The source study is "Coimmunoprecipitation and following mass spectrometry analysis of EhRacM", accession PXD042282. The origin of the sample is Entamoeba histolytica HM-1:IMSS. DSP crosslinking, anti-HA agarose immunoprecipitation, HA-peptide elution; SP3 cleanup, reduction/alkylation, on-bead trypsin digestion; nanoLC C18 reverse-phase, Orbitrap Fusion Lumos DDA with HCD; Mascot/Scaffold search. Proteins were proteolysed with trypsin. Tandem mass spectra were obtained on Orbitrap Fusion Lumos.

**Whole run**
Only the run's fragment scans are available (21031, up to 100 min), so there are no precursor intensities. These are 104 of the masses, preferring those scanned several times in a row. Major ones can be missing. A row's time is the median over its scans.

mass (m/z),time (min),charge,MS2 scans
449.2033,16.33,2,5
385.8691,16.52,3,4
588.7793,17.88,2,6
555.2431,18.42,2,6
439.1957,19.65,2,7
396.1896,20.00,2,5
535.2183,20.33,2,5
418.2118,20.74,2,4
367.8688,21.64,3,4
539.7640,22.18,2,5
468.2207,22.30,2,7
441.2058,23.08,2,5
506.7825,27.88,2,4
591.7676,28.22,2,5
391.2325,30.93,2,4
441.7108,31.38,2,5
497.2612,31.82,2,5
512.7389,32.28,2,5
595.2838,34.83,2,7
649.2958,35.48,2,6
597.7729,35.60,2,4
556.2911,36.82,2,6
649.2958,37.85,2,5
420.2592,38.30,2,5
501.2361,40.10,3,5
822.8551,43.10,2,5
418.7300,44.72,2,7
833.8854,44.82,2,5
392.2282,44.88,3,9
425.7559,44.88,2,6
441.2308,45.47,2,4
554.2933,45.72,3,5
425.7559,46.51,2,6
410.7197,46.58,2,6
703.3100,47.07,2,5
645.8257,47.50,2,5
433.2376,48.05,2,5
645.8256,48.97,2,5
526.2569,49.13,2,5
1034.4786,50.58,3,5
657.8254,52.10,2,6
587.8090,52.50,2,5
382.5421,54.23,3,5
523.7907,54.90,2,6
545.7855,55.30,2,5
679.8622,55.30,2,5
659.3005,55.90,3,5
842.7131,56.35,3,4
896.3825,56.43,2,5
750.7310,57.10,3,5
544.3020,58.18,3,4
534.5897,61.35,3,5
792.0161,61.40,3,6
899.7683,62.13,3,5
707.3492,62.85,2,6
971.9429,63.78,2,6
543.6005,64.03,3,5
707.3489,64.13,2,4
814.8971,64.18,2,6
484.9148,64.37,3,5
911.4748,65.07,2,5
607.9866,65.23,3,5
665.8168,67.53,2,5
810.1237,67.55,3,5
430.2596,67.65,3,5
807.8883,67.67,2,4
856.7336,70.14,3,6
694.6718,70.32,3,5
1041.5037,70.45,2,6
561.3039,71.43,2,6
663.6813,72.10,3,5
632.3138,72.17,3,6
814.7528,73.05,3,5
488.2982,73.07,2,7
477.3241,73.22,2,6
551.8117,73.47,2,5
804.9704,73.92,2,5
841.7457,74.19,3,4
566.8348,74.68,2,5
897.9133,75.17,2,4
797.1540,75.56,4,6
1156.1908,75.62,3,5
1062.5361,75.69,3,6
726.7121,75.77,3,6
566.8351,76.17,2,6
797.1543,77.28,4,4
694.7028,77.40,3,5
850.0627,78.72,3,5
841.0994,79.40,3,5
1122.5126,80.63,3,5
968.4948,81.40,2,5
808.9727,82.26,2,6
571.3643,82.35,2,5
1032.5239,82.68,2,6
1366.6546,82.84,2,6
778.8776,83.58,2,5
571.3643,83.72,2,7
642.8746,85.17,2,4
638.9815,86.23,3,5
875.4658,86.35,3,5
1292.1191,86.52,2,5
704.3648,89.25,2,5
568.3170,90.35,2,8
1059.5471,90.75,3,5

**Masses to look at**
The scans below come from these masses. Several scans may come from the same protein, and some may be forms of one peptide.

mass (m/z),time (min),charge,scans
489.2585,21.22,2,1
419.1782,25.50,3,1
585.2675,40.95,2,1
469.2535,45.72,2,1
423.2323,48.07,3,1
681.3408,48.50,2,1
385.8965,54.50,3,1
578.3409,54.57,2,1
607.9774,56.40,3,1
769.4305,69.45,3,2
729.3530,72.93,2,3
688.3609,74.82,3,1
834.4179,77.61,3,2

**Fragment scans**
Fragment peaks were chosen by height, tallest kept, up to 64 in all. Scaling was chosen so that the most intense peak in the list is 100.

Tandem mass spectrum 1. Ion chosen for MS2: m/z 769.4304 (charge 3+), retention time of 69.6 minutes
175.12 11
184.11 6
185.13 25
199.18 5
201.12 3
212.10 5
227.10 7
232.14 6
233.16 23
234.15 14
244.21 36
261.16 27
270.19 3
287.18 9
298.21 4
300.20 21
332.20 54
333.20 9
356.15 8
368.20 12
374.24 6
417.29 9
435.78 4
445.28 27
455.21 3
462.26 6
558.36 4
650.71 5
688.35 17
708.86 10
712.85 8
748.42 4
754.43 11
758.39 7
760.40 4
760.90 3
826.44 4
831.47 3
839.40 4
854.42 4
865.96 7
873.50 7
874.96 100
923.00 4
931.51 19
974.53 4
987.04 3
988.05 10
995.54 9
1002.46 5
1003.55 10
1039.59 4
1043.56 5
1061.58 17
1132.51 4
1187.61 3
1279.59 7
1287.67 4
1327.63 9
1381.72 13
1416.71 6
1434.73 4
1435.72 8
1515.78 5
Annotated peaks: 234.15 y2 +SK, 462.26 y4 +EV, 688.35 y6 +PE, 1187.61 y11, 1381.72 y13 +PP, 826.44 y15^2 +NR, 874.96 y16^2 +P, 931.51 y17^2 +I, 988.05 y18^2 +L, 1061.58 y19^2 +F, 185.13 b2 +AI, 332.20 b3 +F, 445.28 b4 +L, 558.36 b5 +I, 760.40 y14-18^2, 760.90 y14-17^2, 865.96 y16-18^2, 923.00 y17-17^2, 417.29 a4, 184.11 int. PN-28, 201.12 int. LS, 212.10 int. PN, 227.10 int. PE, 233.16 int. IF-28, 261.16 int. IF, 356.15 int. PEE, 368.20 int. PNR, 374.24 int. IFL, 455.21 int. PEEV
Call: AIFLIPNRPPPTLSTPEEVSK
Match confidence: almost certain, 99%
From: non-specific serine/threonine protein kinase (EHI_156670, C4MB14)

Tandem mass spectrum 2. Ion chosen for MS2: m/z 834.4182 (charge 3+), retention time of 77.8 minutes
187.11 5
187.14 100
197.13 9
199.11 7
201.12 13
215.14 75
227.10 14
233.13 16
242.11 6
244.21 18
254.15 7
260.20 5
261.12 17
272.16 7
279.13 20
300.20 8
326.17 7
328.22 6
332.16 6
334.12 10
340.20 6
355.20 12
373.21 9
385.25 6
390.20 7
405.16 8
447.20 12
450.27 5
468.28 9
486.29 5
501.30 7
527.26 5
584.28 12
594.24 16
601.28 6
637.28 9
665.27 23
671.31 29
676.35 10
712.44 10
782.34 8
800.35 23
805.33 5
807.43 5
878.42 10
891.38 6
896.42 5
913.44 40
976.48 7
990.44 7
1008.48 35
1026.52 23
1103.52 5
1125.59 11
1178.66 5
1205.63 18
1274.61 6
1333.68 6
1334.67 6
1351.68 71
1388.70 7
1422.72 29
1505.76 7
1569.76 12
Annotated peaks: 390.20 y3 +NEK, 527.26 y4 +H, 584.28 y5 +G, 671.31 y6 +S, 800.35 y7 +E, 913.44 y8 +L, 1026.52 y9 +I, 1125.59 y10 +V, 1351.68 y12 +PE, 676.35 y12^2, 1422.72 y13 +A, 1569.76 y14 +M[Oxidation], 878.42 y15^2 +W, 1008.48 y17^2 +PY, 215.14 b2 +TL, 328.22 b3 +I, 385.25 b4 +G, 486.29 b5 +T, 782.34 y7-18, 1333.68 y12-18, 1334.67 y12-17, 1505.76 y14-64, 976.48 y17-64^2, 197.13 b2-18, 468.28 b5-18, 187.14 a2, 199.11 int. TP, 227.10 int. PE, 233.13 int. PY-28, 254.15 int. IGT-18, 261.12 int. PY, 272.16 int. IGT, 326.17 int. PEV, 334.12 int. WM[Oxidation], 405.16 int. WM[Oxidation]A, 447.20 int. PYW, 594.24 int. PYWM[Oxidation], 665.27 int. PYWM[Oxidation]A
Call: TLIGTPYWM[Oxidation]APEVILESGHNEK
Match confidence: almost certain, 99%
From: non-specific serine/threonine protein kinase (EHI_156670, C4MB14)

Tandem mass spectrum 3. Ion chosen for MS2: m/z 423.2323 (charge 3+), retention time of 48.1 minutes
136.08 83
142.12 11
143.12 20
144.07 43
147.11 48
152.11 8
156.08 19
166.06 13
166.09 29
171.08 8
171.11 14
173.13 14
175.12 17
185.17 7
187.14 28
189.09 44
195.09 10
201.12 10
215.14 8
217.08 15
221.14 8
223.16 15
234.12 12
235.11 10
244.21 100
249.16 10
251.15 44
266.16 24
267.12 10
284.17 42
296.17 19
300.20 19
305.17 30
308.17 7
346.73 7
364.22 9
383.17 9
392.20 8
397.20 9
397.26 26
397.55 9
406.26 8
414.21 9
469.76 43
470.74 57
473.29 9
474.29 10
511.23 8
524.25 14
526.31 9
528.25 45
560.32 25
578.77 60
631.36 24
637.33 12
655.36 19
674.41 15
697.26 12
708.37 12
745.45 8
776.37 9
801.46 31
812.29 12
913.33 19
Annotated peaks: 147.11 y1 +K, 284.17 y2 +H, 397.26 y3 +L, 560.32 y4 +Y, 631.36 y5 +A, 801.46 y7 +GL, 469.76 y8^2 +H, 526.31 y9^2 +L, 217.08 b2 +DT, 524.25 b5 +LHG, 637.33 b6 +L, 708.37 b7 +A, 266.16 y2-18, 189.09 a2, 308.17 int. LHG, 414.21 int. YLH, 136.08 imm Y
Call: DTLHGLAYLHK
Match confidence: almost certain, 99%
From: non-specific serine/threonine protein kinase (EHI_156670, C4MB14)

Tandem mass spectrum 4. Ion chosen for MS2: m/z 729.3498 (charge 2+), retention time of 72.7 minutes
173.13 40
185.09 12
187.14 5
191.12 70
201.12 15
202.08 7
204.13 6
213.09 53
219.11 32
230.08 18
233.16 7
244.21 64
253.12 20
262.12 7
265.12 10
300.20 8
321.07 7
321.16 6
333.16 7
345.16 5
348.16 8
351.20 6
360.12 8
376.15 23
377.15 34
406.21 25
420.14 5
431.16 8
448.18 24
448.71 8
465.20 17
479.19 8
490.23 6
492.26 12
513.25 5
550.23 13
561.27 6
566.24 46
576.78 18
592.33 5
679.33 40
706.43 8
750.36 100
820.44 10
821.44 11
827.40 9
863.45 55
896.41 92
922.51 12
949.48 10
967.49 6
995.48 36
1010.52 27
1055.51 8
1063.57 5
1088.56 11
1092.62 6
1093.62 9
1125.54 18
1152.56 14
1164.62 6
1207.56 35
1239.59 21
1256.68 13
Annotated peaks: 406.21 y3 +C[Carbamidomethyl]VK, 566.24 y4 +C[Carbamidomethyl], 679.33 y5 +L, 750.36 y6 +A, 863.45 y7 +I, 1010.52 y8 +F, 1125.54 y9 +D, 1239.59 y10 +N, 219.11 b2 +AF, 333.16 b3 +N, 448.18 b4 +D, 431.16 b4-17, 191.12 a2, 345.16 int. ALC[Carbamidomethyl], 377.15 int. FND, 420.14 int. C[Carbamidomethyl]C[Carbamidomethyl]V, 490.23 int. NDFI
Call: AFNDFIALC[Carbamidomethyl]C[Carbamidomethyl]VK
Match confidence: almost certain, 99%
From: non-specific serine/threonine protein kinase (EHI_156670, C4MB14)
Further peaks fit a co-eluting peptide: AAYPDLTM[Oxidation]DIFGK [z=2] - 204.13 y2, 351.20 y3, 827.40 y7, 1055.51 y9, 1152.56 y10

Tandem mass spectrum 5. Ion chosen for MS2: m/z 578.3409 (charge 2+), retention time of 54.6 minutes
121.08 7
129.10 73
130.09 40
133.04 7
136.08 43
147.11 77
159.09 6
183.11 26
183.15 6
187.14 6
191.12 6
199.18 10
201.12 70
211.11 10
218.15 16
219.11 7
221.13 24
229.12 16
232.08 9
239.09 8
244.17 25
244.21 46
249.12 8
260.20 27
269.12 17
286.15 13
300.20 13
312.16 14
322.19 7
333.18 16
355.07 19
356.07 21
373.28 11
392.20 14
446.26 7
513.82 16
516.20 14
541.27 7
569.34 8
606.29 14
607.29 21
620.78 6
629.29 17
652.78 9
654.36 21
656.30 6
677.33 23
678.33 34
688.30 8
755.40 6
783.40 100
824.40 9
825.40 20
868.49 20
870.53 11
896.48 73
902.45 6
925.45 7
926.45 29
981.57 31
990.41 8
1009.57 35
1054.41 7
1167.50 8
Annotated peaks: 147.11 y1 +K, 260.20 y2 +L, 373.28 y3 +L, 870.53 y8, 513.82 y9^2 +R, 286.15 b2 +ER, 541.27 b5 +PSA, 654.36 b6 +L, 783.40 b7 +E, 392.20 b7^2, 896.48 b8 +L, 1009.57 b9 +L, 129.10 y1-18, 130.09 y1-17, 269.12 b2-17, 755.40 a7, 868.49 a8, 981.57 a9, 569.34 precursor-18^2
Call: ERPSALELLK
Match confidence: almost certain, 99%
From: non-specific serine/threonine protein kinase (EHI_156670, C4MB14)
Further peaks fit a co-eluting peptide: ERDDLM[Oxidation]YDLHALPK [z=3] - 244.17 y2, 516.20 b4, 629.29 b5, 1054.41 b8, 1167.50 b9

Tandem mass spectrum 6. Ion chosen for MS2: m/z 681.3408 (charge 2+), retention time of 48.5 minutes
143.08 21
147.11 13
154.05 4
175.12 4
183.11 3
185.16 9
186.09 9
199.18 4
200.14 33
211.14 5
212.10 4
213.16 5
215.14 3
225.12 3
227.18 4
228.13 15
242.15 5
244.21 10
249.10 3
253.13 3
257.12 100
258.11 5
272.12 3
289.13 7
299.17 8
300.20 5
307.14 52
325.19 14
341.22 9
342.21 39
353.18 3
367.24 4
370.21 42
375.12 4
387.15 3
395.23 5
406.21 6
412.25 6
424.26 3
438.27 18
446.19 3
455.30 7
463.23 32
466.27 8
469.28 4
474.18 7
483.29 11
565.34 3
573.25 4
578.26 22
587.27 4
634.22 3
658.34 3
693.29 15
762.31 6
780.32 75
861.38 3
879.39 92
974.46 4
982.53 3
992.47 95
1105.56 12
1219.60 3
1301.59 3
Annotated peaks: 147.11 y1 +K, 307.14 y2 +C[Carbamidomethyl], 406.21 y3 +V, 463.23 y4 +G, 578.26 y5 +D, 693.29 y6 +D, 780.32 y7 +S, 879.39 y8 +V, 992.47 y9 +L, 1105.56 y10 +I, 1219.60 y11 +N, 143.08 b2 +AA, 257.12 b3 +N, 370.21 b4 +I, 483.29 b5 +L, 289.13 y2-18, 762.31 y7-18, 861.38 y8-18, 974.46 y9-18, 353.18 b4-17, 466.27 b5-17, 565.34 b6-17, 342.21 a4, 455.30 a5, 185.16 int. LV-28, 186.09 int. AN, 199.18 int. IL-28, 200.14 int. NI-28, 213.16 int. LV, 227.18 int. IL, 228.13 int. NI, 272.12 int. DGV, 299.17 int. ANI, 341.22 int. NIL, 375.12 int. SDDG, 387.15 int. DDGV, 412.25 int. ANIL
Call: AANILVSDDGVC[Carbamidomethyl]K
Match confidence: almost certain, 99%
From: non-specific serine/threonine protein kinase (EHI_156670, C4MB14)

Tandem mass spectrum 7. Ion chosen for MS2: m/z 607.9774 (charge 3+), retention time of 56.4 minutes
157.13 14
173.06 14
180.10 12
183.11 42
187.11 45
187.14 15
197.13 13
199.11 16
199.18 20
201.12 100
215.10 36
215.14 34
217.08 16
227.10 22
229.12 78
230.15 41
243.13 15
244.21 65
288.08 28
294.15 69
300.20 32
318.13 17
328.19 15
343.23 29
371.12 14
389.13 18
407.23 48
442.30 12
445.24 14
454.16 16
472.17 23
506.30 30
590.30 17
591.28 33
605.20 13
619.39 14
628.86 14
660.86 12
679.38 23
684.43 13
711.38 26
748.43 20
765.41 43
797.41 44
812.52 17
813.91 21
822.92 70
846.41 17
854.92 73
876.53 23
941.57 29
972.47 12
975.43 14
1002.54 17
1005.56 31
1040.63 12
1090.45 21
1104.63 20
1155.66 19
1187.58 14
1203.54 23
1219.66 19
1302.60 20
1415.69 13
Annotated peaks: 294.15 y2 +M[Oxidation]K, 407.23 y3 +L, 506.30 y4 +V, 619.39 y5 +I, 748.43 y6 +E, 876.53 y7 +K, 1005.56 y8 +E, 1104.63 y9 +V, 1219.66 y10 +D, 660.86 y11^2 +T, 711.38 y12^2 +T, 797.41 y14^2 +GD, 854.92 y15^2 +D, 229.12 b2 +ID, 1203.54 b11, 1415.69 b13 +IV, 230.15 y2-64, 343.23 y3-64, 442.30 y4-64, 684.43 y6-64, 812.52 y7-64, 941.57 y8-64, 1040.63 y9-64, 1155.66 y10-64, 628.86 y11-64^2, 679.38 y12-64^2, 765.41 y14-64^2, 822.92 y15-64^2, 846.41 y15-17^2, 201.12 a2, 288.08 int. DGD, 318.13 int. DTT, 389.13 int. DGDT
Call: IDGDTTDVEKEIVLM[Oxidation]K
Match confidence: almost certain, 99%
From: non-specific serine/threonine protein kinase (EHI_156670, C4MB14)

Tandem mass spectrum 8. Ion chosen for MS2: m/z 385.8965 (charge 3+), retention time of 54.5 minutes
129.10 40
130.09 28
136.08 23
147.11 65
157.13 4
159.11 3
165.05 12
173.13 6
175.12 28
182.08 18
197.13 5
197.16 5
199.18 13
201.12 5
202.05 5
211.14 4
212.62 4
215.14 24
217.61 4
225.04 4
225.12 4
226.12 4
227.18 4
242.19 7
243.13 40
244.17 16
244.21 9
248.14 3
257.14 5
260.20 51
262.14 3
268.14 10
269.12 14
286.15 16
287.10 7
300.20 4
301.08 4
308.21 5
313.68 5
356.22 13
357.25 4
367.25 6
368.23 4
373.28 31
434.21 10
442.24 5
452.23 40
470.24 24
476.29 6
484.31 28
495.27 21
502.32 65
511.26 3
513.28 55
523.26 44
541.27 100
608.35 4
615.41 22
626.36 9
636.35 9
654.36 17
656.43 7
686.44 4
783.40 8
Same neutral mass as scan 5, at another charge and at about the same time. Recurring here: that scan's b2, b5, b6, b7, y1, y2 and y3.
Annotated peaks: 147.11 y1 +K, 260.20 y2 +L, 373.28 y3 +L, 502.32 y4 +E, 615.41 y5 +L, 308.21 y5^2, 686.44 y6 +A, 286.15 b2 +ER, 470.24 b4 +PS, 541.27 b5 +A, 654.36 b6 +L, 783.40 b7 +E, 129.10 y1-18, 130.09 y1-17, 242.19 y2-18, 484.31 y4-18, 268.14 b2-18, 269.12 b2-17, 452.23 b4-18, 523.26 b5-18, 262.14 b5-18^2, 636.35 b6-18, 442.24 a4, 513.28 a5, 626.36 a6, 199.18 int. LL-28, 215.14 int. LE-28, 225.12 int. LE-18, 227.18 int. LL, 243.13 int. LE, 356.22 int. LEL
Call: ERPSALELLK
Match confidence: almost certain, 99%
From: non-specific serine/threonine protein kinase (EHI_156670, C4MB14)

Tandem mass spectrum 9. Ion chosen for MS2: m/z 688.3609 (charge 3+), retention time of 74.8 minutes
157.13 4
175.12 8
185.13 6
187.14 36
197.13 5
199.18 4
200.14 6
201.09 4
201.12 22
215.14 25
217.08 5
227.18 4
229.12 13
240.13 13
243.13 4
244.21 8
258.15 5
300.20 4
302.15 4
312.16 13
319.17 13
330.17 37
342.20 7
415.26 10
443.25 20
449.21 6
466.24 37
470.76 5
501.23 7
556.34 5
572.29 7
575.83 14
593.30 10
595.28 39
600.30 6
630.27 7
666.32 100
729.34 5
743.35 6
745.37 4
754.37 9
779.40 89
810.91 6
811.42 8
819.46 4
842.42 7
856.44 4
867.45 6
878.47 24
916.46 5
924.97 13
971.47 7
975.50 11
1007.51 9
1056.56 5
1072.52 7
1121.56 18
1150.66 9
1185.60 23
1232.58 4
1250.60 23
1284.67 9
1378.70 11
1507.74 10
Annotated peaks: 175.12 y1 +R, 319.17 y3 +GS, 466.24 y4 +F, 595.28 y5 +E, 666.32 y6 +A, 779.40 y7 +I, 878.47 y8 +V, 1007.51 y9 +E, 1121.56 y10 +N, 1250.60 y11 +E, 1378.70 y12 +K, 1507.74 y13 +E, 754.37 y13^2, 810.91 y14^2 +I, 867.45 y15^2 +L, 924.97 y16^2 +D, 975.50 y17^2 +T, 215.14 b2 +IT, 330.17 b3 +D, 443.25 b4 +L, 556.34 b5 +I, 1056.56 b9, 1185.60 b10 +E, 593.30 b10^2, 1284.67 b11 +V, 302.15 y3-17, 449.21 y4-17, 1232.58 y11-18, 745.37 y13-18^2, 916.46 y16-17^2, 197.13 b2-18, 312.16 b3-18, 187.14 a2, 415.26 a4, 157.13 int. IA-28, 185.13 int. IA, 199.18 int. LI-28, 201.09 int. AE, 201.12 int. DL-28, 217.08 int. TD, 227.18 int. LI, 229.12 int. DL, 240.13 int. EK-18, 243.13 int. IE, 258.15 int. EK, 342.20 int. DLI, 501.23 int. EKEN, 811.42 y14^2 13C
Call: ITDLIEKENEVIAEFGSR
Match confidence: almost certain, 99%
From: non-specific serine/threonine protein kinase (EHI_156670, C4MB14)

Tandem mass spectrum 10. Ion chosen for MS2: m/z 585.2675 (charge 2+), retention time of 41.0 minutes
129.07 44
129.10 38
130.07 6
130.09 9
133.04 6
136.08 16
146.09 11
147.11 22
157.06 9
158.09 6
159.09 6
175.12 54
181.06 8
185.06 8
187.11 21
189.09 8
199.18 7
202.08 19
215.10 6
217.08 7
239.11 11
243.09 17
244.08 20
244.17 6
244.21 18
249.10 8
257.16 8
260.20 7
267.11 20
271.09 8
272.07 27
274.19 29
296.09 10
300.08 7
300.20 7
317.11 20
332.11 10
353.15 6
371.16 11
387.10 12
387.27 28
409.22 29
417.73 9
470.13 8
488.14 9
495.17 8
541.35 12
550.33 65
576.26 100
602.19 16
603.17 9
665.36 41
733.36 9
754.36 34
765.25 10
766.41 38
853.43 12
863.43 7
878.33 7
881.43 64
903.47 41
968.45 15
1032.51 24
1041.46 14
Annotated peaks: 175.12 y1 +R, 274.19 y2 +V, 387.27 y3 +I, 550.33 y4 +Y, 665.36 y5 +D, 766.41 y6 +T, 881.43 y7 +D, 1041.46 y8 +C[Carbamidomethyl], 158.09 y1-17, 257.16 y2-17, 863.43 y7-18, 271.09 b2-18, 272.07 b2-17, 387.10 b3-17, 488.14 b4-17, 602.19 b5-18, 603.17 b5-17, 765.25 b6-18, 878.33 b7-18, 576.26 precursor-18^2, 189.09 int. DT-28, 217.08 int. DT, 332.11 int. DTD, 495.17 int. DTDY, 133.04 imm C(cam), 136.08 imm Y
Call: QC[Carbamidomethyl]DTDYIVR
Match confidence: almost certain, 99%
From: non-specific serine/threonine protein kinase (EHI_156670, C4MB14)

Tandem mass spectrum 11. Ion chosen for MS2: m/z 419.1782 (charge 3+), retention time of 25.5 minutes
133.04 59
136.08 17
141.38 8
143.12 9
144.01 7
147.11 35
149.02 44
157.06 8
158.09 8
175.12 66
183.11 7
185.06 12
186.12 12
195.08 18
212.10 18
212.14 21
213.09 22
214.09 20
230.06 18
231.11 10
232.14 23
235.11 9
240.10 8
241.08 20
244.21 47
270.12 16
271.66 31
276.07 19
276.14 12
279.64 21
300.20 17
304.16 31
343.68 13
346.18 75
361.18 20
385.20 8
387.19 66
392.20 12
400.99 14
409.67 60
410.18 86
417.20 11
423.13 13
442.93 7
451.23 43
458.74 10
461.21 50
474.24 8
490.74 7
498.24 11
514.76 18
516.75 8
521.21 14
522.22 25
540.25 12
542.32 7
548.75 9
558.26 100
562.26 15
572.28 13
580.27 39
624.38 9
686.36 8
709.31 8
Annotated peaks: 175.12 y1 +R, 346.18 y3 +GN, 461.21 y4 +N[Deamidated], 558.26 y5 +P, 279.64 y5^2, 686.36 y6 +K, 343.68 y6^2, 417.20 y7^2 +M[Oxidation], 490.74 y8^2 +F, 276.07 b2 +C[Carbamidomethyl]D, 423.13 b3 +F, 158.09 y1-17, 385.20 y7-64^2, 458.74 y8-64^2, 133.04 a1
Call: C[Carbamidomethyl]DFM[Oxidation]KPN[Deamidated]GNR
Match confidence: almost certain, 98%
From: non-specific serine/threonine protein kinase (EHI_156670, C4MB14)

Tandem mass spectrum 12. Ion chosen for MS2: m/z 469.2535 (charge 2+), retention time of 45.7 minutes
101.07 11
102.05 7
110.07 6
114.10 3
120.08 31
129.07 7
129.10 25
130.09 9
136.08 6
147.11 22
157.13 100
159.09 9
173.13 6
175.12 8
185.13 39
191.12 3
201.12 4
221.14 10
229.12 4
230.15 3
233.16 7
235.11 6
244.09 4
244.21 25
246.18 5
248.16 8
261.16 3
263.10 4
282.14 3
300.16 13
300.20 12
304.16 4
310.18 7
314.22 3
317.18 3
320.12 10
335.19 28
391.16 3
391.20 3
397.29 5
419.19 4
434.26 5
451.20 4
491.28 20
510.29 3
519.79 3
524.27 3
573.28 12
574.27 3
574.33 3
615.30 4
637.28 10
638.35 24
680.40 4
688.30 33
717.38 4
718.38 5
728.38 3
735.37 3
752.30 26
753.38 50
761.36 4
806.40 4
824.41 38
Annotated peaks: 147.11 y1 +K, 248.16 y2 +T, 335.19 y3 +S, 434.26 y4 +V, 491.28 y5 +G, 638.35 y6 +F, 753.38 y7 +D, 824.41 y8 +A, 185.13 b2 +LA, 300.16 b3 +D, 129.10 y1-18, 130.09 y1-17, 230.15 y2-18, 317.18 y3-18, 735.37 y7-18, 806.40 y8-18, 282.14 b3-18, 157.13 a2, 235.11 int. DF-28, 263.10 int. DF, 304.16 int. FGV, 320.12 int. DFG, 391.16 int. ADFG, 391.20 int. FGVS, 419.19 int. DFGV, 120.08 imm F
Call: LADFGVSTK
Match confidence: almost certain, 99%
From: non-specific serine/threonine protein kinase (EHI_156670, C4MB14)

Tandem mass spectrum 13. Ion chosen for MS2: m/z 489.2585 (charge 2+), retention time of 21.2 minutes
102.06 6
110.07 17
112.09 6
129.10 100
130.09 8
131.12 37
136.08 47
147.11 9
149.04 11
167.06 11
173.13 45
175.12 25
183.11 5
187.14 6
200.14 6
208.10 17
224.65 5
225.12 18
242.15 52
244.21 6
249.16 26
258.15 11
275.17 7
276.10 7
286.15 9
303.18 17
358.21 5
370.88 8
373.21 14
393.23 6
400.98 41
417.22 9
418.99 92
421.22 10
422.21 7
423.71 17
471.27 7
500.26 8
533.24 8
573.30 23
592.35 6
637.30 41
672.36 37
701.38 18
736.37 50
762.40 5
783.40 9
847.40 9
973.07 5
Annotated peaks: 147.11 y1 +K, 275.17 y2 +Q, 422.21 y3 +M[Oxidation], 637.30 y5 +SQ, 736.37 y6 +V, 242.15 b2 +LQ, 129.10 y1-18, 130.09 y1-17, 258.15 y2-17, 358.21 y3-64, 533.24 y4-17, 573.30 y5-64, 672.36 y6-64, 847.40 y7-17, 423.71 y7-18^2, 225.12 b2-17
Call: LQVSQM[Oxidation]QK
Match confidence: almost certain, 99%
From: non-specific serine/threonine protein kinase (EHI_156670, C4MB14)

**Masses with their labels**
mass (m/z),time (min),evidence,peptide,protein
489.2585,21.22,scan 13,LQVSQM[Oxidation]QK,non-specific serine/threonine protein kinase (C4MB14)
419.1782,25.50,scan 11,C[Carbamidomethyl]DFM[Oxidation]KPN[Deamidated]GNR,non-specific serine/threonine protein kinase (C4MB14)
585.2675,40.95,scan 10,QC[Carbamidomethyl]DTDYIVR,non-specific serine/threonine protein kinase (C4MB14)
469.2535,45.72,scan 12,LADFGVSTK,non-specific serine/threonine protein kinase (C4MB14)
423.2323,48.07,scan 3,DTLHGLAYLHK,non-specific serine/threonine protein kinase (C4MB14)
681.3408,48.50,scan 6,AANILVSDDGVC[Carbamidomethyl]K,non-specific serine/threonine protein kinase (C4MB14)
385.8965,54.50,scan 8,ERPSALELLK,non-specific serine/threonine protein kinase (C4MB14)
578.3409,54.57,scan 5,ERPSALELLK,non-specific serine/threonine protein kinase (C4MB14)
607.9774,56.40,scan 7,IDGDTTDVEKEIVLM[Oxidation]K,non-specific serine/threonine protein kinase (C4MB14)
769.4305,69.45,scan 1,AIFLIPNRPPPTLSTPEEVSK,non-specific serine/threonine protein kinase (C4MB14)
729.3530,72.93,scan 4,AFNDFIALC[Carbamidomethyl]C[Carbamidomethyl]VK,non-specific serine/threonine protein kinase (C4MB14)
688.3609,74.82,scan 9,ITDLIEKENEVIAEFGSR,non-specific serine/threonine protein kinase (C4MB14)
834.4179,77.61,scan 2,TLIGTPYWM[Oxidation]APEVILESGHNEK,non-specific serine/threonine protein kinase (C4MB14)

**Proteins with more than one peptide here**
- Scans 1, 2, 3, 4, 5, 6, 7, 8, 9, 10, 11, 12 and 13: 12 peptides of non-specific serine/threonine protein kinase (EHI_156670, C4MB14). These scans cover residues 7-14, 58-82, 127-137, 147-168, 178-199, 227-259, 263-282 and 285-302 of its 354 residues.